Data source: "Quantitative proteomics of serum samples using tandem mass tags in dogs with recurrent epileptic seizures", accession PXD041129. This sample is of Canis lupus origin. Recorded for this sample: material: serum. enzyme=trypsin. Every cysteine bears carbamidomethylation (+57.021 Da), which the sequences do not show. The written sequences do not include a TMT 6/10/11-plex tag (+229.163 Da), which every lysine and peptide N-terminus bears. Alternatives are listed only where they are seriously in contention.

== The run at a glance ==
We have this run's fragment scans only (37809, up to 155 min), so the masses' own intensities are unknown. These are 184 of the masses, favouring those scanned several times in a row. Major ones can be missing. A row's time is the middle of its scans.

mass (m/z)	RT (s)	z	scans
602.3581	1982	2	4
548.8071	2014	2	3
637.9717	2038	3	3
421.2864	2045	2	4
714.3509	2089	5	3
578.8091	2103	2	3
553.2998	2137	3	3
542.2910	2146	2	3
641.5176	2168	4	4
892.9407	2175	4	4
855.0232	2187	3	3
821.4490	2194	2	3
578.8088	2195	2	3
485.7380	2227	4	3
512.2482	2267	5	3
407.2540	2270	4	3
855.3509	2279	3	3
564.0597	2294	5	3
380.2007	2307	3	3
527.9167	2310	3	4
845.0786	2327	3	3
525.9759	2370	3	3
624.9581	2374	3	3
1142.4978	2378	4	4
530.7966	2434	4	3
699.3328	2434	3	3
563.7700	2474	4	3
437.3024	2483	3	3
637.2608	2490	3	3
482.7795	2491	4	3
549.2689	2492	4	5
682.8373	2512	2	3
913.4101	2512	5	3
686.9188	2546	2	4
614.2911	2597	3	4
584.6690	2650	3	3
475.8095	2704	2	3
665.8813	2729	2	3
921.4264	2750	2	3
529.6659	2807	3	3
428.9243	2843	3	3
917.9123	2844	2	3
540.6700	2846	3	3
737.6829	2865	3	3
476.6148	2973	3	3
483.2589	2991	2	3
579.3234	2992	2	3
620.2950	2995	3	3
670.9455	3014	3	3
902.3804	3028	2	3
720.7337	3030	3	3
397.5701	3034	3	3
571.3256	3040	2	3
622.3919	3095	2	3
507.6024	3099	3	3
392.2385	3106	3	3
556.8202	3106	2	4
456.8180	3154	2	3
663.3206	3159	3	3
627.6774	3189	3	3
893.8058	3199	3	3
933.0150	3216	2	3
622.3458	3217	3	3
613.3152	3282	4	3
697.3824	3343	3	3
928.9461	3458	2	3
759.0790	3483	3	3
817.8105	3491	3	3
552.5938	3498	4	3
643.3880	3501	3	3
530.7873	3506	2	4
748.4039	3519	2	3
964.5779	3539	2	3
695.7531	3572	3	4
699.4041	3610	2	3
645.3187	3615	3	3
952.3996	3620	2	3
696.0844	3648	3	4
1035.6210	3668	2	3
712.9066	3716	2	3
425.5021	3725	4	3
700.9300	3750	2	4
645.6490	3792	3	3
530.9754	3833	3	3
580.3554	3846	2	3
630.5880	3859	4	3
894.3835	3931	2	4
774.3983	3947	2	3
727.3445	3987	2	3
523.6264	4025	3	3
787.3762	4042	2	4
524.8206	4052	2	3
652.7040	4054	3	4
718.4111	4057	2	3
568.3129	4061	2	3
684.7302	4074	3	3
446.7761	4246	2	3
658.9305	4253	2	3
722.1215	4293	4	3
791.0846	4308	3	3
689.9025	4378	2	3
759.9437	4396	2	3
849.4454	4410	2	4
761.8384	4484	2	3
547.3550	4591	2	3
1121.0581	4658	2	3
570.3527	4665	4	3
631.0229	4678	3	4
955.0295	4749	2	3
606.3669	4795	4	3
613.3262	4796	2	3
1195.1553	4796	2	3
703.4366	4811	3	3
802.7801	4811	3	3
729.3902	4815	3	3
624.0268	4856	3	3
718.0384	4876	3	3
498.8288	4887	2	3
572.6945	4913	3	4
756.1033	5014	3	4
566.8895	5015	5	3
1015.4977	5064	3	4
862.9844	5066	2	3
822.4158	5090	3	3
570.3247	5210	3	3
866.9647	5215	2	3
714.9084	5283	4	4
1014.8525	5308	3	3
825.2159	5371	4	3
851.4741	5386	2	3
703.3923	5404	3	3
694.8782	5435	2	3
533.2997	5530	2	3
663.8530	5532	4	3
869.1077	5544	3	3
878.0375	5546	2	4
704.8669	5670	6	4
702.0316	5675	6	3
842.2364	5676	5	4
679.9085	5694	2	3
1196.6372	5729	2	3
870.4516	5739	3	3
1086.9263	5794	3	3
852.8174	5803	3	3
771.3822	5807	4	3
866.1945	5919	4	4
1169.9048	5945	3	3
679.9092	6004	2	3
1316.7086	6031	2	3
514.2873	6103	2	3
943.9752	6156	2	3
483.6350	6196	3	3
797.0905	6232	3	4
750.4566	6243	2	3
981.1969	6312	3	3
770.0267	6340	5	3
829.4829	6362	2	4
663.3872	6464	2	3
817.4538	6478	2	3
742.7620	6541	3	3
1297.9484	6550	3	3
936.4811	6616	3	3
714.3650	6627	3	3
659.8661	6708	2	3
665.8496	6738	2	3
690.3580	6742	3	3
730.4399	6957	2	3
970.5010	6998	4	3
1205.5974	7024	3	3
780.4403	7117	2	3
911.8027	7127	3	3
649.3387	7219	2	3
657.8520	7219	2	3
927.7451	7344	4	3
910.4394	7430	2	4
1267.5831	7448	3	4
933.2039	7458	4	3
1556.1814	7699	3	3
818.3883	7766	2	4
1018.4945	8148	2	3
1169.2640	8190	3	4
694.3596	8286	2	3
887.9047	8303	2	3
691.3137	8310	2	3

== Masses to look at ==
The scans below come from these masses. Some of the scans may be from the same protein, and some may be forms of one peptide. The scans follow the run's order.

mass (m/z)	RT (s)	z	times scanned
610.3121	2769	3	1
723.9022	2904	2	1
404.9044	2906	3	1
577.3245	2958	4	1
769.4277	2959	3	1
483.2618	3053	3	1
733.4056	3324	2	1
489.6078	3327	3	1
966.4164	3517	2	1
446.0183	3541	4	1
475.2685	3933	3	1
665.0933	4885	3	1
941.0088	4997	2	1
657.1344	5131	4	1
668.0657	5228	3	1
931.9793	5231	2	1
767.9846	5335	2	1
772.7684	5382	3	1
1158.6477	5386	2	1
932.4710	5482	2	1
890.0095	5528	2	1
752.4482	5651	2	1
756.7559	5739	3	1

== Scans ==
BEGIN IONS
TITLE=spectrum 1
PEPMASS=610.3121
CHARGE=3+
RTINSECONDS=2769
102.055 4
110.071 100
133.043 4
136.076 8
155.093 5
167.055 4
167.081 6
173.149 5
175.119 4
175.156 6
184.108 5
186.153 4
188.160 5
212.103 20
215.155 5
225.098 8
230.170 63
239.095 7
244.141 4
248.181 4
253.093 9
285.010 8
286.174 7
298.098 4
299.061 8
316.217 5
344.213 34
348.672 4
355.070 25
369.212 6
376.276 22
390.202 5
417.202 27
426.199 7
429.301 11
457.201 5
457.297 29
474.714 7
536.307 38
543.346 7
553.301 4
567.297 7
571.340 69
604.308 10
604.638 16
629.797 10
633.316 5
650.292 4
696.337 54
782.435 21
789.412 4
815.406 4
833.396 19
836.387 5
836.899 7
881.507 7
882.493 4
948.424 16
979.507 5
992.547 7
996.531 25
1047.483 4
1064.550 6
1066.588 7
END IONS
Possible identities:
* NINPNVDHCCK	very strong
Protein: a variant or close relative of Afamin (AFM, A0A8I3NCZ8)
What each peak is: 110.071 H immonium, 133.043 C(cam) immonium, 184.108 internal NP-28, 212.103 internal NP, 225.098 internal DH-28, 230.170 cleaved tag, 253.093 internal DH, 298.098 internal HC, 316.217 a1, 344.213 b1, 348.672 y3^2+, 376.276 y1, 417.202 y4^2+, 426.199 internal PNVD, 429.301 a2, 457.297 b2, 474.714 y5^2+, 536.307 y2, 543.346 a3, 567.297 b8^2+, 571.340 b3, 604.308 precursor-18^3+, 604.638 precursor-17^3+, 629.797 y8^2+, 696.337 y3, 782.435 b5, 833.396 y4, 881.507 b6, 948.424 y5, 979.507 b7-17, 996.531 b7, 1047.483 y6

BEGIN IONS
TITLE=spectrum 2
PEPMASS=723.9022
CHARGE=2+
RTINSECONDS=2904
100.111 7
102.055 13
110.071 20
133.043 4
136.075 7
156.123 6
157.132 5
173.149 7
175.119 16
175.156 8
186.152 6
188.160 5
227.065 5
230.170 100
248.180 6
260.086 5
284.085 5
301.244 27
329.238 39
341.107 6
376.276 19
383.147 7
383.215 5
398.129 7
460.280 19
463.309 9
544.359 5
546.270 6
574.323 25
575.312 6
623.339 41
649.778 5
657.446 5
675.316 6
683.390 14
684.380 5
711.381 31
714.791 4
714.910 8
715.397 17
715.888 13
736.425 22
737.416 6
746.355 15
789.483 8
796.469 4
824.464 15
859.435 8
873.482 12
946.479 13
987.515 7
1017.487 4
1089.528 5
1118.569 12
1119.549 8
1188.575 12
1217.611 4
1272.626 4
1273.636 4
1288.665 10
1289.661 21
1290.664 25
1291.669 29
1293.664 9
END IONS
Possible identities:
* VMNHICSK	very strong
Protein: Afamin (AFM, A0A8I3NCZ8)
What each peak is: 110.071 H immonium, 133.043 C(cam) immonium, 230.170 cleaved tag, 301.244 a1, 329.238 b1, 376.276 y1, 383.147 internal MNH, 460.280 b2, 463.309 y2, 574.323 b3, 623.339 y3, 683.390 a4, 711.381 b4, 715.397 precursor-17^2+, 736.425 y4, 796.469 a5, 824.464 b5, 873.482 y5, 987.515 y6, 1118.569 y7

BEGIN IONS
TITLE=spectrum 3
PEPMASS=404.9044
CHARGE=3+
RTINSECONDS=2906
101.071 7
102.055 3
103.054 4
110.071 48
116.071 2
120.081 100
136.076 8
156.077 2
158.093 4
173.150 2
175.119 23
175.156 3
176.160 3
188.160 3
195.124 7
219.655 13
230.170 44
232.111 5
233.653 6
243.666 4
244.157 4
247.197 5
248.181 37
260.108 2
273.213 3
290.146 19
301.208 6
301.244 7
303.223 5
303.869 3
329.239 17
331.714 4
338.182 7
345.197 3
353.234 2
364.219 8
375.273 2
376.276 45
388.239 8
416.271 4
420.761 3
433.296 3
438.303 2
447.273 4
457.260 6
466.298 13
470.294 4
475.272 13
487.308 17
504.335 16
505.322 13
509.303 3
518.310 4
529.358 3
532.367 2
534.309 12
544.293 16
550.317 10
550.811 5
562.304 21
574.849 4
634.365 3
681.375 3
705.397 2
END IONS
Possible identities:
* ASSSFQK	very strong
Protein: Afamin (AFM, A0A8I3NCZ8)
What each peak is: 101.071 Q immonium, 120.081 F immonium, 230.170 cleaved tag, 244.157 y2-17^2+, 273.213 a1, 301.208 b1, 376.276 y1, 388.239 b2, 447.273 a3, 457.260 b3-18, 475.272 b3, 487.308 y2-17, 504.335 y2, 534.309 a4, 544.293 b4-18, 562.304 b4

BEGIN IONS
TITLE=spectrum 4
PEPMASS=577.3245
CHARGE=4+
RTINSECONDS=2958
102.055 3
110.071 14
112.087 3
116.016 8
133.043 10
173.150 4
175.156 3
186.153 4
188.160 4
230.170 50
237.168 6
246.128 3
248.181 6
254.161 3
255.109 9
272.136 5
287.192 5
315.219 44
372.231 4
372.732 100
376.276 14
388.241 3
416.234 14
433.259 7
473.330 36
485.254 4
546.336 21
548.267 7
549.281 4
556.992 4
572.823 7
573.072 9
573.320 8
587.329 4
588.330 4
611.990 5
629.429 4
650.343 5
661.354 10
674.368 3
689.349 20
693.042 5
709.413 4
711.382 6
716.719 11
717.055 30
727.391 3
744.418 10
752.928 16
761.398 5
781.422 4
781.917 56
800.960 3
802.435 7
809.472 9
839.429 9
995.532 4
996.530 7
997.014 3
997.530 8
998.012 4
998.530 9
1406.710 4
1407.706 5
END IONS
Possible identities:
* GECIISSNKDDRPK	very strong
Protein: Afamin (AFM, A0A8I3NCZ8)
What each peak is: 102.055 E immonium, 112.087 R-17 immonium, 133.043 C(cam) immonium, 230.170 cleaved tag, 237.168 y2^2+, 254.161 internal RP, 272.136 internal DR, 287.192 b1, 315.219 y3^2+, 372.732 y4^2+, 376.276 y1, 388.241 a2, 416.234 b2, 473.330 y2, 548.267 a3, 572.823 precursor-18^4+, 573.072 precursor-17^4+, 573.320 precursor-17^4+ M+1, 611.990 b12^3+, 629.429 y3, 661.354 a4, 674.368 internal SNKD, 689.349 b4, 709.413 y8^2+, 744.418 y9-17^2+, 752.928 y9^2+, 781.917 b10^2+, 800.960 y10-17^2+, 802.435 b5, 809.472 y10^2+, 839.429 b11^2+

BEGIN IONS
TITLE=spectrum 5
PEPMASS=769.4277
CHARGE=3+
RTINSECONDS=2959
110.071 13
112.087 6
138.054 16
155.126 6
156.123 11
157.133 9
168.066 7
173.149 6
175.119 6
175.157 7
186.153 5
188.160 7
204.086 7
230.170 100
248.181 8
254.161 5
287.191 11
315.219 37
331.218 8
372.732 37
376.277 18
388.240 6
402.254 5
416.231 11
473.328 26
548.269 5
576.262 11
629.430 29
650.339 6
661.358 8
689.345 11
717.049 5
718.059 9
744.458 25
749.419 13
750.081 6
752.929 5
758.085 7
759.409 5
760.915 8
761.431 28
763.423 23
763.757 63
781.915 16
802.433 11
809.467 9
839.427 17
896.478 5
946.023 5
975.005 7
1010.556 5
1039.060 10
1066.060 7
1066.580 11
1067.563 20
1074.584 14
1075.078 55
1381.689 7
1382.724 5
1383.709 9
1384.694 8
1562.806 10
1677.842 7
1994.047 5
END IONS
The same neutral mass as scan 4, in a different charge state and at about the same time. Shared peaks include that scan's b11^2+, y1, y2, y3, y3^2+, y4^2+, y9^2+ and y10^2+.
Possible identities:
* GECIISSNKDDRPK	very strong
Protein: Afamin (AFM, A0A8I3NCZ8)
What each peak is: 112.087 R-17 immonium, 230.170 cleaved tag, 254.161 internal RP, 287.191 b1, 315.219 y3^2+, 372.732 y4^2+, 376.277 y1, 388.240 a2, 416.231 b2, 473.328 y2, 548.269 a3, 576.262 b3, 629.430 y3, 661.358 a4, 689.345 b4, 744.458 y4, 752.929 y9^2+, 763.423 precursor-18^3+, 763.757 precursor-17^3+, 781.915 b10^2+, 802.433 b5, 809.467 y10^2+, 839.427 b11^2+, 946.023 y12^2+, 1010.556 y13^2+, 1562.806 b10, 1677.842 b11

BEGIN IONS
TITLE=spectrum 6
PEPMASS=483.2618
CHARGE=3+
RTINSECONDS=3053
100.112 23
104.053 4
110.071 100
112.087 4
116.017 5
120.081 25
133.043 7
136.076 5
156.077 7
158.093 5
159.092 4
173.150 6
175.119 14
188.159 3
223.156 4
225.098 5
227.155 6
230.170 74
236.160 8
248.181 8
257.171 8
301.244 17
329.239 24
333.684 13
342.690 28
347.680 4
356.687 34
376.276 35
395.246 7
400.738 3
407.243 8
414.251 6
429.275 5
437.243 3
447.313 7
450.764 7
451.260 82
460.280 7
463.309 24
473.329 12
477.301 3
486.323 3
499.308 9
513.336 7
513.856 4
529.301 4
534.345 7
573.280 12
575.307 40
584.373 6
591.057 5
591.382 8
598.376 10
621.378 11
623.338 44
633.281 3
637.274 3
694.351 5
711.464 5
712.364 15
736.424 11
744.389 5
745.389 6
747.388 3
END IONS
Compared with scan 2, the neutral mass is about 0.97 Da heavier. The peaks in common include scan 2's b1, b2, y1, y2, y3 and y4. Moved by the same mass: that scan's b3 to 575.307, b4 to 712.364.
Possible identities:
* VMN(deam)HICSK	strong
Protein: Afamin (AFM, A0A8I3NCZ8)
What each peak is: 104.053 M immonium, 110.071 H immonium, 133.043 C(cam) immonium, 230.170 cleaved tag, 301.244 a1, 329.239 b1, 347.680 b4-18^2+, 356.687 b4^2+, 376.276 y1, 437.243 y5^2+, 460.280 b2, 463.309 y2, 575.307 b3, 623.338 y3, 694.351 b4-18, 712.364 b4, 736.424 y4

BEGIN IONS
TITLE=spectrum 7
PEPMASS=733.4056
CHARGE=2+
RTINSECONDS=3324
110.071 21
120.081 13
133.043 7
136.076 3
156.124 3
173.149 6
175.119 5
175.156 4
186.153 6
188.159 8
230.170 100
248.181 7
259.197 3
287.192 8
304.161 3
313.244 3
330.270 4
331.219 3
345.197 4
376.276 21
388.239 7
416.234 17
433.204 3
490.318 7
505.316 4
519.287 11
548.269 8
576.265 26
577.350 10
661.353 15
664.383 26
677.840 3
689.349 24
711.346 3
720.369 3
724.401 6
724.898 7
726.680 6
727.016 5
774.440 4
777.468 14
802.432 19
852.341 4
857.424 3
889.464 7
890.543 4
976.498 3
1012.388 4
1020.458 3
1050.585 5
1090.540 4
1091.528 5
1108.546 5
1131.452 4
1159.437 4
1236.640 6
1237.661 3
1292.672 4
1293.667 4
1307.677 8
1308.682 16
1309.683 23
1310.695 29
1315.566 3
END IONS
Against scan 5, this peptide measures about 840.46 Da lighter. The peaks in common include that scan's b1, b2, b3, b4, b5 and y1.
Possible identities:
* GECIISSNK	very strong
Protein: Afamin (AFM, A0A8I3NCZ8)
What each peak is: 133.043 C(cam) immonium, 230.170 cleaved tag, 259.197 a1, 287.192 b1, 376.276 y1, 388.239 a2, 416.234 b2, 490.318 y2, 548.269 a3, 576.265 b3, 577.350 y3, 661.353 a4, 664.383 y4, 689.349 b4, 724.401 precursor-18^2+, 724.898 precursor-17^2+, 774.440 a5, 777.468 y5, 802.432 b5, 889.464 b6, 890.543 y6, 976.498 b7, 1050.585 y7, 1090.540 b8

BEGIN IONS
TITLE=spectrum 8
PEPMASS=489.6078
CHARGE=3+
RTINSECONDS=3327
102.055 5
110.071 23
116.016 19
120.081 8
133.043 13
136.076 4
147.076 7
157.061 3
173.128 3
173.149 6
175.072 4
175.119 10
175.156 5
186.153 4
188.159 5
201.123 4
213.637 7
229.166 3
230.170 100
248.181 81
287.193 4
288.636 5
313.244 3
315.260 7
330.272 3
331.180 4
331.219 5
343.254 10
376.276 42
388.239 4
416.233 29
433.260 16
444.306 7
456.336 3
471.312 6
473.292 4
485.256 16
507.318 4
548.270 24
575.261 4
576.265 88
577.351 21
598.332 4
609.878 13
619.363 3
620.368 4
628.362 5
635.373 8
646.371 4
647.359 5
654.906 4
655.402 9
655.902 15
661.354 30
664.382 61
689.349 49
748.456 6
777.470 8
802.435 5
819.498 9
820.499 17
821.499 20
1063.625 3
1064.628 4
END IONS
Possible identities:
* GECIISSNK via the M+1 peak	very strong
Protein: Afamin (AFM, A0A8I3NCZ8)
What each peak is: 102.055 E immonium, 133.043 C(cam) immonium, 230.170 cleaved tag, 287.193 b1, 376.276 y1, 388.239 a2, 416.233 b2, 473.292 y2-17, 548.270 a3, 576.265 b3, 577.351 y3, 646.371 y4-18, 647.359 y4-17, 661.354 a4, 664.382 y4, 689.349 b4, 777.470 y5, 802.435 b5

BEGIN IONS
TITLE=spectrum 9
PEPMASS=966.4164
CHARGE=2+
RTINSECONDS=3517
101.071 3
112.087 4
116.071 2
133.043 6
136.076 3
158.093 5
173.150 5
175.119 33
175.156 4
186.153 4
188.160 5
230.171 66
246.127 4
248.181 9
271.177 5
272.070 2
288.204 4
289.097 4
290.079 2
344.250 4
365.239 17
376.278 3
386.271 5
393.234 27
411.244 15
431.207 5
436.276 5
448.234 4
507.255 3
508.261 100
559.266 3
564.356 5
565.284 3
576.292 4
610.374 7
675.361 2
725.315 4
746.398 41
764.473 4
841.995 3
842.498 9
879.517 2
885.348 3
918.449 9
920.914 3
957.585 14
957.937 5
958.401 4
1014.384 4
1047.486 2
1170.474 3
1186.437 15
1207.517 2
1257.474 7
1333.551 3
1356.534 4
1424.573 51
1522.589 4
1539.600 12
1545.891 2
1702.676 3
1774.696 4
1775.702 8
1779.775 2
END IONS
Possible identities:
* YN(deam)GCCEGDAVQCIR	very strong
Protein: Afamin (AFM, A0A8I3NCZ8)
What each peak is: 101.071 Q immonium, 112.087 R-17 immonium, 133.043 C(cam) immonium, 136.076 Y immonium, 158.093 y1-17, 175.119 y1, 230.171 cleaved tag, 271.177 y2-17, 272.070 internal CE-18, 288.204 y2, 289.097 internal QC, 290.079 internal CE, 365.239 a1, 393.234 b1, 431.207 y3-17, 448.234 y3, 508.261 b2, 559.266 y4-17, 565.284 b3, 576.292 y4, 675.361 y5, 725.315 b4, 746.398 y6, 885.348 b5, 918.449 y8, 1014.384 b6, 1047.486 y9, 1186.437 b8, 1207.517 y10, 1257.474 b9, 1356.534 b10, 1424.573 y12, 1539.600 y13

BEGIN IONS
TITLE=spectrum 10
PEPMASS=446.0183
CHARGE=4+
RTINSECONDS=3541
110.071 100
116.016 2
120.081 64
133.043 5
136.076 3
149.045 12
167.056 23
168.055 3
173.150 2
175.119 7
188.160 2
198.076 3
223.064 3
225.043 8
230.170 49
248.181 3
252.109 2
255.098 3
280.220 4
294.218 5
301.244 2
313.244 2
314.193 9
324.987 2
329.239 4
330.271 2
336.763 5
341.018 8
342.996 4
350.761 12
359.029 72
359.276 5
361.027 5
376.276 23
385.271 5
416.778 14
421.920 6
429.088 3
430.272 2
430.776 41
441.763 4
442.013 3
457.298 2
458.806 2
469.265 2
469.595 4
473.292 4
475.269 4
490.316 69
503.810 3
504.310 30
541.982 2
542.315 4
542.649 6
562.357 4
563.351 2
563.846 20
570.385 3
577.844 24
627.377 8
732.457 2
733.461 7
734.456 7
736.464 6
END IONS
Possible identities:
* KLCFFHNK	very strong
Protein: Afamin (AFM, A0A8I3NCZ8)
What each peak is: 110.071 H immonium, 120.081 F immonium, 133.043 C(cam) immonium, 230.170 cleaved tag, 252.109 internal HN, 294.218 b1^2+, 314.193 y3^2+, 350.761 b2^2+, 376.276 y1, 430.776 b3^2+, 441.763 precursor-17^4+, 442.013 precursor-17^4+ M+1, 469.265 b7^3+, 469.595 b7^3+ M+1, 473.292 y2-17, 490.316 y2, 504.310 b4^2+, 577.844 b5^2+, 627.377 y3

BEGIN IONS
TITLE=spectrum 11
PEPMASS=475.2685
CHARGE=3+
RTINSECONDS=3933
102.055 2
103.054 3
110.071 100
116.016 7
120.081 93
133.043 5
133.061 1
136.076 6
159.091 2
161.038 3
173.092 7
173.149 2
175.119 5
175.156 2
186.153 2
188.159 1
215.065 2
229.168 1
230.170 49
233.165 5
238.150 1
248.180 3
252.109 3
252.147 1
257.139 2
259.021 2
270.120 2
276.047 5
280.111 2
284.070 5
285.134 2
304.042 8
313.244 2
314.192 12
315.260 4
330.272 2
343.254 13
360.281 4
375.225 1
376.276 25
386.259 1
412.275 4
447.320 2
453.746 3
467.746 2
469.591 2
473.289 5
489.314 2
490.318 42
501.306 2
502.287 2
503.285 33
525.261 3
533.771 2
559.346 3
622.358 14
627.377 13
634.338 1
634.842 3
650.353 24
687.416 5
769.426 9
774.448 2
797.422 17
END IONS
Compared with scan 10, this peptide measures about 357.26 Da lighter. The peaks in common include scan 10's y1, y2, y3 and y3^2+.
Possible identities:
* LCFFHNK	very strong
Protein: Afamin (AFM, A0A8I3NCZ8)
What each peak is: 110.071 H immonium, 120.081 F immonium, 133.043 C(cam) immonium, 230.170 cleaved tag, 252.109 internal HN, 257.139 internal FH-28, 285.134 internal FH, 314.192 y3^2+, 315.260 a1, 343.254 b1, 376.276 y1, 467.746 b5^2+, 469.591 precursor-17^3+, 473.289 y2-17, 490.318 y2, 503.285 b2, 622.358 a3, 627.377 y3, 650.353 b3, 769.426 a4, 774.448 y4, 797.422 b4

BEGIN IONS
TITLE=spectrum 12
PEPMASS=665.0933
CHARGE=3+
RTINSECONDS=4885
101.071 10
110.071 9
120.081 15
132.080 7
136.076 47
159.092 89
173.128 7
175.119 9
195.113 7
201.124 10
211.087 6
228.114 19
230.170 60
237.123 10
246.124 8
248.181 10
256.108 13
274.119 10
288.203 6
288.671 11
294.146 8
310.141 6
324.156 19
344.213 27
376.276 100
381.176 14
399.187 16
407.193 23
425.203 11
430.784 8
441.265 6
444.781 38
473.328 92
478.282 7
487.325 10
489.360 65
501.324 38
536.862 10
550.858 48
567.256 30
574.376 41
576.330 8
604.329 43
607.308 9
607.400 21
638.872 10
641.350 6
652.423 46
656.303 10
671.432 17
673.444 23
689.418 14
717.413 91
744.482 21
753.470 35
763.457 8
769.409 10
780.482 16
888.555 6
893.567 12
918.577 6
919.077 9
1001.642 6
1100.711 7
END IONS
Possible identities:
* TKAELVIQYLK	very strong
Protein: Afamin (AFM, A0A8I3NCZ8)
What each peak is: 101.071 Q immonium, 136.076 Y immonium, 230.170 cleaved tag, 376.276 y1, 444.781 b4^2+, 489.360 y2, 501.324 b5^2+, 550.858 b6^2+, 607.400 b7^2+, 652.423 y3, 671.432 b8^2+, 763.457 y4-17, 780.482 y4, 888.555 b4, 893.567 y5, 1001.642 b5, 1100.711 b6

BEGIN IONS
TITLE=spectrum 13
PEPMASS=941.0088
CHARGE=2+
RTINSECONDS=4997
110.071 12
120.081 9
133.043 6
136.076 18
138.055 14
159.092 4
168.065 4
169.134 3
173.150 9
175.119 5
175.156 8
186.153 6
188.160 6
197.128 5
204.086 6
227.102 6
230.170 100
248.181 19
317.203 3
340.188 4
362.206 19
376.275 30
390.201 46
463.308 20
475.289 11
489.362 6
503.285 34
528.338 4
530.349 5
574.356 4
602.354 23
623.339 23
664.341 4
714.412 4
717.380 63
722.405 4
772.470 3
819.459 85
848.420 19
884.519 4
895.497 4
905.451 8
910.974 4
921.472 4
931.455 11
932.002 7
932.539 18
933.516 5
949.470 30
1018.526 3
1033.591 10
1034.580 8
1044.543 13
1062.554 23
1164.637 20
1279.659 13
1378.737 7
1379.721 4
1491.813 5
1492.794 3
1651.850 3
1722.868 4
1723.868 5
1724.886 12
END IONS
Possible identities:
* CLVDMTLPVCSK	very strong
Protein: Afamin (AFM, A0A8I3NCZ8)
What each peak is: 133.043 C(cam) immonium, 169.134 internal PV-28, 197.128 internal PV, 230.170 cleaved tag, 362.206 a1, 376.275 y1, 390.201 b1, 463.308 y2, 475.289 a2, 503.285 b2, 574.356 a3, 602.354 b3, 623.339 y3, 717.380 b4, 722.405 y4, 819.459 y5, 848.420 b5, 921.472 a6, 931.455 b6-18, 932.002 precursor-18^2+, 932.539 y6, 949.470 b6, 1033.591 y7, 1044.543 b7-18, 1062.554 b7, 1164.637 y8, 1279.659 y9, 1378.737 y10, 1491.813 y11

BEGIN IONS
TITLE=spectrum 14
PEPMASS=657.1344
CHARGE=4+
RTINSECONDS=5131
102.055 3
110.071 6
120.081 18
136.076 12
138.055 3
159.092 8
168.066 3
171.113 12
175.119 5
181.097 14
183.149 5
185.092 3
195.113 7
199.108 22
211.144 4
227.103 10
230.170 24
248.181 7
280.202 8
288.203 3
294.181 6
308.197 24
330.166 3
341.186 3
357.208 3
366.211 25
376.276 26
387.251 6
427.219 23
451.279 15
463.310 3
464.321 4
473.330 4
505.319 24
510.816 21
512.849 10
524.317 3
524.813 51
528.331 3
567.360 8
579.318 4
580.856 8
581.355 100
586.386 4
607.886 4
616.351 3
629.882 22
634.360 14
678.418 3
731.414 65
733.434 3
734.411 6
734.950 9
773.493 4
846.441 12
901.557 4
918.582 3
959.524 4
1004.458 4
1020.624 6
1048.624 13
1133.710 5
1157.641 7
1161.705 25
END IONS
Possible identities:
* KADAGFLPPLPTLDPEEK	very strong
Protein: Afamin (AFM, A0A8I3NCZ8)
What each peak is: 102.055 E immonium, 120.081 F immonium, 171.113 internal PT-28, 181.097 internal PT-18, 183.149 internal LP-28, 195.113 internal PP, 199.108 internal PT, 211.144 internal LP, 227.103 internal PE, 230.170 cleaved tag, 308.197 internal LPP, 330.166 internal TLD, 357.208 y4-18^2+, 366.211 y4^2+, 376.276 y1, 387.251 b3^2+, 427.219 internal PTLD, 451.279 b5^2+, 505.319 y2, 524.813 b6^2+, 579.318 y8^2+, 581.355 b7^2+, 616.351 y3-18, 629.882 b8^2+, 634.360 y3, 731.414 y4, 734.950 b10^2+, 773.493 b3, 846.441 y5, 901.557 b5, 959.524 y6, 1020.624 a6, 1048.624 b6, 1133.710 a7, 1161.705 b7

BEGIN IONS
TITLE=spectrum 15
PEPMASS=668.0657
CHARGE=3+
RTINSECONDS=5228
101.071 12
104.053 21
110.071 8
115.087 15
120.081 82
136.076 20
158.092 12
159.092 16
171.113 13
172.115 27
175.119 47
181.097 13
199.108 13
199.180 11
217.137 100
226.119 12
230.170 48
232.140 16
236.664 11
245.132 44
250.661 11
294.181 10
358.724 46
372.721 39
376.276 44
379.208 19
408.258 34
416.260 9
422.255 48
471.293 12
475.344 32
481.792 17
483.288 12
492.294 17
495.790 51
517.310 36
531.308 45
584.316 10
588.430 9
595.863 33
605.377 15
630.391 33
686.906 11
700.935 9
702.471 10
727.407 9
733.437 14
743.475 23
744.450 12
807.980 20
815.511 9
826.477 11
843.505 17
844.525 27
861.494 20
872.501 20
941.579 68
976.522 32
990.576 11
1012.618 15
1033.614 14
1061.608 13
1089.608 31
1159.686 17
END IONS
Possible identities:
* RNPFVFAPTLLTVAAR	very strong
Protein: Afamin (AFM, A0A8I3NCZ8)
What each peak is: 120.081 F immonium, 158.092 y1-17, 171.113 internal VA, 175.119 y1, 181.097 internal PT-18, 199.108 internal PT, 230.170 cleaved tag, 250.661 b2^2+, 372.721 b4^2+, 416.260 y4, 422.255 b5^2+, 471.293 y9^2+, 483.288 b2-17, 495.790 b6^2+, 517.310 y5, 531.308 b7^2+, 630.391 y6, 686.906 b10^2+, 727.407 b4-17, 743.475 y7, 815.511 a5, 826.477 b5-17, 843.505 b5, 844.525 y8, 941.579 y9, 990.576 b6, 1012.618 y10, 1033.614 a7, 1061.608 b7, 1159.686 y11

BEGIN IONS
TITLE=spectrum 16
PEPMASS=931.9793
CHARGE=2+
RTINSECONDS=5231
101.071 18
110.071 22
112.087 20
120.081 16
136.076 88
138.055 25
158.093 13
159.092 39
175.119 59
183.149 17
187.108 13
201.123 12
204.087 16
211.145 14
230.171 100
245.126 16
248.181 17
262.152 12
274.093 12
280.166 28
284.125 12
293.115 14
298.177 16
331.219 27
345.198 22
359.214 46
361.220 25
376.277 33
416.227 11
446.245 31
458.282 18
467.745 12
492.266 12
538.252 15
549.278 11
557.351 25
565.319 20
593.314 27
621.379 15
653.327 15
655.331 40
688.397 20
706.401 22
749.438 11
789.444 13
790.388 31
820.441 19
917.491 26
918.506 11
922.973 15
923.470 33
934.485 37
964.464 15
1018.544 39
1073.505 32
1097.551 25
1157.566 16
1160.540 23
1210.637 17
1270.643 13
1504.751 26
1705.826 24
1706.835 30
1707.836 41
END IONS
Possible identities:
* ESFLNNYIYEVSR	very strong
Protein: Afamin (AFM, A0A8I3NCZ8)
What each peak is: 112.087 R-17 immonium, 120.081 F immonium, 136.076 Y immonium, 158.093 y1-17, 175.119 y1, 187.108 internal VS, 230.171 cleaved tag, 245.126 y2-17, 262.152 y2, 293.115 internal YE, 331.219 a1, 359.214 b1, 361.220 y3, 446.245 b2, 565.319 a3, 593.314 b3, 653.327 y5, 706.401 b4, 820.441 b5, 922.973 precursor-18^2+, 923.470 precursor-17^2+, 934.485 b6, 1097.551 b7, 1157.566 y9, 1210.637 b8, 1270.643 y10, 1504.751 y12

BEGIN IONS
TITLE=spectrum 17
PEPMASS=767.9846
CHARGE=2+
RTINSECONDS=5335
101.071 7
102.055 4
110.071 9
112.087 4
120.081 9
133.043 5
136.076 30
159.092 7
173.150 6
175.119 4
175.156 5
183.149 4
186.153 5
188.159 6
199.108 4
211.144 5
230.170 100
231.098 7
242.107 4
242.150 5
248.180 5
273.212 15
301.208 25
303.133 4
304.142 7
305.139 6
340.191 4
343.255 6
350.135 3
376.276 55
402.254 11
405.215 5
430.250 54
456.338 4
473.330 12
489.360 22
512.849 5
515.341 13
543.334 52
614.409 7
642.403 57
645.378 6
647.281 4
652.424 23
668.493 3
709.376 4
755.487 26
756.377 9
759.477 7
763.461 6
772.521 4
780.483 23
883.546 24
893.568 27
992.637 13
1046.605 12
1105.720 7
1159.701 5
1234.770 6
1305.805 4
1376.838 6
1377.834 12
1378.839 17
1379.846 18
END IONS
Compared with scan 12, this peptide measures about 458.30 Da lighter. Recurring here: that scan's y1, y2, y3, y4 and y5. Moved by the same mass: that scan's b4 to 430.250 (b2 here), b5 to 543.334 (b3 here), b6 to 642.403 (b4 here).
Possible identities:
* AELVIQYLK	very strong
Protein: Afamin (AFM, A0A8I3NCZ8)
What each peak is: 101.071 Q immonium, 102.055 E immonium, 136.076 Y immonium, 230.170 cleaved tag, 242.150 internal IQ, 273.212 a1, 301.208 b1, 376.276 y1, 402.254 a2, 405.215 internal IQY, 430.250 b2, 489.360 y2, 515.341 a3, 543.334 b3, 614.409 a4, 642.403 b4, 652.424 y3, 755.487 b5, 759.477 precursor-17^2+, 763.461 y4-17, 780.483 y4, 883.546 b6, 893.568 y5, 992.637 y6, 1046.605 b7, 1105.720 y7, 1159.701 b8, 1234.770 y8

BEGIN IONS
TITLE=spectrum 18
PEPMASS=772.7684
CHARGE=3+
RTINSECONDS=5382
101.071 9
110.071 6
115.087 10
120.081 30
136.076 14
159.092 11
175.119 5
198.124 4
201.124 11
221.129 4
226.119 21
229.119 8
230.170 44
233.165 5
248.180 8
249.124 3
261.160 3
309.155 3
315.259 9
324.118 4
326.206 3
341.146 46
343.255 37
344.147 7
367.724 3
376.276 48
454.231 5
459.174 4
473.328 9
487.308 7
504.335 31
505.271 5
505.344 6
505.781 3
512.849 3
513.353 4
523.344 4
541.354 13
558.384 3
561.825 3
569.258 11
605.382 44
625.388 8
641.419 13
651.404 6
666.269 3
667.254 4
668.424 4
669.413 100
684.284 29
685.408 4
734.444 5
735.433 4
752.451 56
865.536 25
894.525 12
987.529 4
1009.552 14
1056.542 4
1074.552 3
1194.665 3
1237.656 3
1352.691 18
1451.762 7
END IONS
Possible identities:
* LPTQPQDLDDVIFTQK	very strong
Protein: Afamin (AFM, A0A8I3NCZ8)
What each peak is: 101.071 Q immonium, 120.081 F immonium, 198.124 internal QP-28, 201.124 internal DL-28, 221.129 internal FT-28, 226.119 internal QP, 229.119 internal DL, 230.170 cleaved tag, 233.165 internal IF-28, 249.124 internal FT, 261.160 internal IF, 315.259 a1, 341.146 internal PQD, 343.255 b1, 344.147 internal DLD, 367.724 y4-18^2+, 376.276 y1, 454.231 internal PQDL, 459.174 internal DLDD, 487.308 y2-17, 504.335 y2, 523.344 b3-18, 541.354 b3, 569.258 internal PQDLD, 605.382 y3, 641.419 a4, 651.404 b4-18, 669.413 b4, 684.284 internal PQDLDD, 734.444 y4-18, 752.451 y4, 865.536 y5, 894.525 b6, 987.529 y15^2+, 1009.552 b7, 1194.665 y8, 1237.656 b9, 1352.691 b10, 1451.762 b11

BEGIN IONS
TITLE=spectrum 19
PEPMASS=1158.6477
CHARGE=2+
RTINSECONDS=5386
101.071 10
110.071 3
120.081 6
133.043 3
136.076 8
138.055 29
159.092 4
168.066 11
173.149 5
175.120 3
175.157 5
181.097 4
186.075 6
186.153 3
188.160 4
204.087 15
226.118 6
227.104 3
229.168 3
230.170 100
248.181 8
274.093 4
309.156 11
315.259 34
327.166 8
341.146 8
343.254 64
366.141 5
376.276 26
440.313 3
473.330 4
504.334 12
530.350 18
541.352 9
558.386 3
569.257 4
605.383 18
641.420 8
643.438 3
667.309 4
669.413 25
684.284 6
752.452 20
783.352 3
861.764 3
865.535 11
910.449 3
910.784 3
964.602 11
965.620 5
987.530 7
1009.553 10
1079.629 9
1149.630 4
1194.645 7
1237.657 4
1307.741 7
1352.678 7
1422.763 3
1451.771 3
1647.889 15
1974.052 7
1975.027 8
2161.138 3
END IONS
Same neutral mass as scan 18, at another charge and at about the same time. Recurring here: scan 18's b11, y1, y2, y3, y4, y5, y8 and y15^2+.
Possible identities:
* LPTQPQDLDDVIFTQK	very strong
Protein: Afamin (AFM, A0A8I3NCZ8)
What each peak is: 101.071 Q immonium, 120.081 F immonium, 226.118 internal QP, 230.170 cleaved tag, 309.156 internal PTQ-18, 315.259 a1, 327.166 internal PTQ, 341.146 internal PQD, 343.254 b1, 376.276 y1, 440.313 b2, 504.334 y2, 541.352 b3, 569.257 internal PQDLD, 605.383 y3, 641.420 a4, 667.309 internal PTQPQD, 669.413 b4, 684.284 internal PQDLDD, 752.452 y4, 865.535 y5, 964.602 y6, 987.530 y15^2+, 1009.553 b7, 1079.629 y7, 1149.630 precursor-18^2+, 1194.645 y8, 1237.657 b9, 1307.741 y9, 1352.678 b10, 1422.763 y10, 1451.771 b11, 1647.889 y12, 1974.052 y15

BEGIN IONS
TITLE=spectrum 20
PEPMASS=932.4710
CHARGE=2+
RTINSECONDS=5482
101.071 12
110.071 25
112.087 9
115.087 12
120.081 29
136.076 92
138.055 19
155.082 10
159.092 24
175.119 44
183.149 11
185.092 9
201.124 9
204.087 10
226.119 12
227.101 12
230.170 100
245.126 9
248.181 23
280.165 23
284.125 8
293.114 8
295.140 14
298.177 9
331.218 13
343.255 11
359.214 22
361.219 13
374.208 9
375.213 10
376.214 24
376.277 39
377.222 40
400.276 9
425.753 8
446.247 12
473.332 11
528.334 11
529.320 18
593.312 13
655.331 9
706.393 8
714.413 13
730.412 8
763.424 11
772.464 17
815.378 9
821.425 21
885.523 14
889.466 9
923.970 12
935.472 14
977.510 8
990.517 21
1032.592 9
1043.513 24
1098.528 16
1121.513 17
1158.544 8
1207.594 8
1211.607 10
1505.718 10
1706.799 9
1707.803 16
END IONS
Against scan 16, the neutral mass is about 0.98 Da heavier. The peaks in common include scan 16's b1, b2, b3, b4, y1 and y3. Moved by the same mass: scan 16's b5 to 821.425, b6 to 935.472, b7 to 1098.528, b8 to 1211.607, y9 to 1158.544.
Possible identities:
* ESFLN(deam)NYIYEVSR	very strong
Protein: Afamin (AFM, A0A8I3NCZ8)
What each peak is: 112.087 R-17 immonium, 120.081 F immonium, 136.076 Y immonium, 175.119 y1, 230.170 cleaved tag, 245.126 y2-17, 331.218 a1, 359.214 b1, 361.219 y3, 446.247 b2, 593.312 b3, 706.393 b4, 821.425 b5, 935.472 b6, 1043.513 y8, 1098.528 b7, 1158.544 y9, 1211.607 b8, 1505.718 y12

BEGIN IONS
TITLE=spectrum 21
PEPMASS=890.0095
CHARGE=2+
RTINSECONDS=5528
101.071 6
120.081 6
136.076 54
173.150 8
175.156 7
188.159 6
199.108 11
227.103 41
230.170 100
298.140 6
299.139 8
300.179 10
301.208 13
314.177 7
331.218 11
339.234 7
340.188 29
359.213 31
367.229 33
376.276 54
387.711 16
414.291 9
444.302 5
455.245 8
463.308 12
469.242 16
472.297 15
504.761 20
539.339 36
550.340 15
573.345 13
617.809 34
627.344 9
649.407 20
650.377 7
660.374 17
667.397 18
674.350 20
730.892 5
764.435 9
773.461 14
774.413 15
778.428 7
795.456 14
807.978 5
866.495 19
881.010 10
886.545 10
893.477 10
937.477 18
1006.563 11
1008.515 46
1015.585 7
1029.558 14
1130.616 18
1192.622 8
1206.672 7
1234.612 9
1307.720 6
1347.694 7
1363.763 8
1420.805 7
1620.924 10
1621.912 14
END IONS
Possible identities:
* ELTSLLEDVSSK	very strong
Protein: Afamin (AFM, A0A8I3NCZ8)
What each peak is: 230.170 cleaved tag, 331.218 a1, 359.213 b1, 376.276 y1, 444.302 a2, 463.308 y2, 472.297 b2, 550.340 y3, 573.345 b3, 649.407 y4, 660.374 b4, 764.435 y5, 773.461 b5, 881.010 precursor-18^2+, 886.545 b6, 893.477 y6, 1006.563 y7, 1015.585 b7, 1130.616 b8, 1206.672 y9, 1307.720 y10, 1420.805 y11

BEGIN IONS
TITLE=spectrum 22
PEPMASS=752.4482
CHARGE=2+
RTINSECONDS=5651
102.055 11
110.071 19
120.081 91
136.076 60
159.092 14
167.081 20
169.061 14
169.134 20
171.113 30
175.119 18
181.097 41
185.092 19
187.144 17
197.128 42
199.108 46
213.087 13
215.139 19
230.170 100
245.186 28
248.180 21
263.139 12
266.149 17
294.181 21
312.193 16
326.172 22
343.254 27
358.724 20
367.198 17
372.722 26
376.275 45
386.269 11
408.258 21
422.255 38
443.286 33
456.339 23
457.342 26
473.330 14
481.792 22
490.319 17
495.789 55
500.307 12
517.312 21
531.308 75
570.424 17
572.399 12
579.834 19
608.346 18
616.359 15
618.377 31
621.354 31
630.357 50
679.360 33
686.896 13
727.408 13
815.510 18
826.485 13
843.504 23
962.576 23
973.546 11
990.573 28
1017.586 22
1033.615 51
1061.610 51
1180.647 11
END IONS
Against scan 15, the neutral mass is about 498.29 Da lighter. Recurring here: scan 15's b5, b5^2+, b6, b6^2+, b7, b7^2+ and b10^2+. Moved by the same mass: that scan's y7 to 245.186 (y2 here), y9 to 443.286 (y4 here).
Possible identities:
* RNPFVFAPTLL	very strong
Protein: Afamin (AFM, A0A8I3NCZ8)
What each peak is: 120.081 F immonium, 230.170 cleaved tag, 245.186 y2, 294.181 internal PTL-18, 312.193 internal PTL, 386.269 b1, 422.255 b5^2+, 443.286 y4, 495.789 b6^2+, 531.308 b7^2+, 579.834 b8^2+, 621.354 b9-18^2+, 630.357 b9^2+, 686.896 b10^2+, 727.408 b4-17, 815.510 a5, 843.504 b5, 962.576 a6, 973.546 b6-17, 990.573 b6, 1033.615 a7, 1061.610 b7

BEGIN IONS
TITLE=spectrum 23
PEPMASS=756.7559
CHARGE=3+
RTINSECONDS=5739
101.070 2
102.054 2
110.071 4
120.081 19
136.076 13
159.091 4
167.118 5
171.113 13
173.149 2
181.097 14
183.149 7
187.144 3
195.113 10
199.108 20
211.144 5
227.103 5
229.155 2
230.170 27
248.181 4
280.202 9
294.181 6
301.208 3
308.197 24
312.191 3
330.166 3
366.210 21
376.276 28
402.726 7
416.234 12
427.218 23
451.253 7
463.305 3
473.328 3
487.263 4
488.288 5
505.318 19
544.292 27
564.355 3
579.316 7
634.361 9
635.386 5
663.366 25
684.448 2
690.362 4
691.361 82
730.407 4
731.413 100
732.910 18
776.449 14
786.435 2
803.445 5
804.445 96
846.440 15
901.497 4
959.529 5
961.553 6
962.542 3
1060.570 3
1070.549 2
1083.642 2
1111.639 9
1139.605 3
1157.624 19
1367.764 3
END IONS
Compared with scan 14, the neutral mass is about 357.26 Da lighter. Shared peaks include that scan's y1, y2, y3, y4, y4^2+, y5, y6 and y8^2+. Shifted by that mass: that scan's b3 to 416.234 (b2 here), b5 to 544.292 (b4 here), b6 to 691.361 (b5 here), b7 to 804.445 (b6 here).
Possible identities:
* ADAGFLPPLPTLDPEEK	very strong
Protein: Afamin (AFM, A0A8I3NCZ8)
What each peak is: 102.054 E immonium, 120.081 F immonium, 167.118 internal PP-28, 171.113 internal PT-28, 181.097 internal PT-18, 183.149 internal LP-28, 195.113 internal PP, 199.108 internal PT, 211.144 internal LP, 227.103 internal PE, 230.170 cleaved tag, 294.181 internal LPT-18, 301.208 b1, 308.197 internal LPP, 312.191 internal LPT, 330.166 internal TLD, 366.210 y4^2+, 376.276 y1, 416.234 b2, 427.218 internal PTLD, 488.288 y2-17, 505.318 y2, 544.292 b4, 579.316 y8^2+, 634.361 y3, 663.366 a5, 691.361 b5, 731.413 y4, 732.910 y11^2+, 776.449 a6, 786.435 b6-18, 804.445 b6, 846.440 y5, 901.497 b7, 959.529 y6, 1060.570 y7, 1083.642 a9, 1111.639 b9, 1139.605 y8-18, 1157.624 y8, 1367.764 y10

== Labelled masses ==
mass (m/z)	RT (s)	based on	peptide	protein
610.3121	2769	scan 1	NINPNVDHCCK	a variant or close relative of AFM
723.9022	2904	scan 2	VMNHICSK	AFM
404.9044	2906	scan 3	ASSSFQK	AFM
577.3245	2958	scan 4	GECIISSNKDDRPK	AFM
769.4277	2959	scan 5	GECIISSNKDDRPK	AFM
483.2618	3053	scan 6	VMN(deam)HICSK	AFM
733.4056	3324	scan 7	GECIISSNK	AFM
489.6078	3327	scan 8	GECIISSNK via the M+1 peak	AFM
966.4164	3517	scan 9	YN(deam)GCCEGDAVQCIR	AFM
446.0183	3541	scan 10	KLCFFHNK	AFM
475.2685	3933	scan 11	LCFFHNK	AFM
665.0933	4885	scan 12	TKAELVIQYLK	AFM
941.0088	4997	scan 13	CLVDMTLPVCSK	AFM
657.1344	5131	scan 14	KADAGFLPPLPTLDPEEK	AFM
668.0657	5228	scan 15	RNPFVFAPTLLTVAAR	AFM
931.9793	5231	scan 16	ESFLNNYIYEVSR	AFM
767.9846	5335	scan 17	AELVIQYLK	AFM
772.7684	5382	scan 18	LPTQPQDLDDVIFTQK	AFM
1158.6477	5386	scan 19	LPTQPQDLDDVIFTQK	AFM
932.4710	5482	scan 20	ESFLN(deam)NYIYEVSR	AFM
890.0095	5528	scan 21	ELTSLLEDVSSK	AFM
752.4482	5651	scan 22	RNPFVFAPTLL	AFM
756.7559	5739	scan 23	ADAGFLPPLPTLDPEEK	AFM

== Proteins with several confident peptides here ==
- Scans 1, 2, 3, 4, 5, 6, 7, 8, 9, 10, 11, 12, 13, 14, 15, 16, 17, 18, 19, 20, 21, 22 and 23: 18 peptides of Afamin (AFM, A0A8I3NCZ8) or of its close relatives.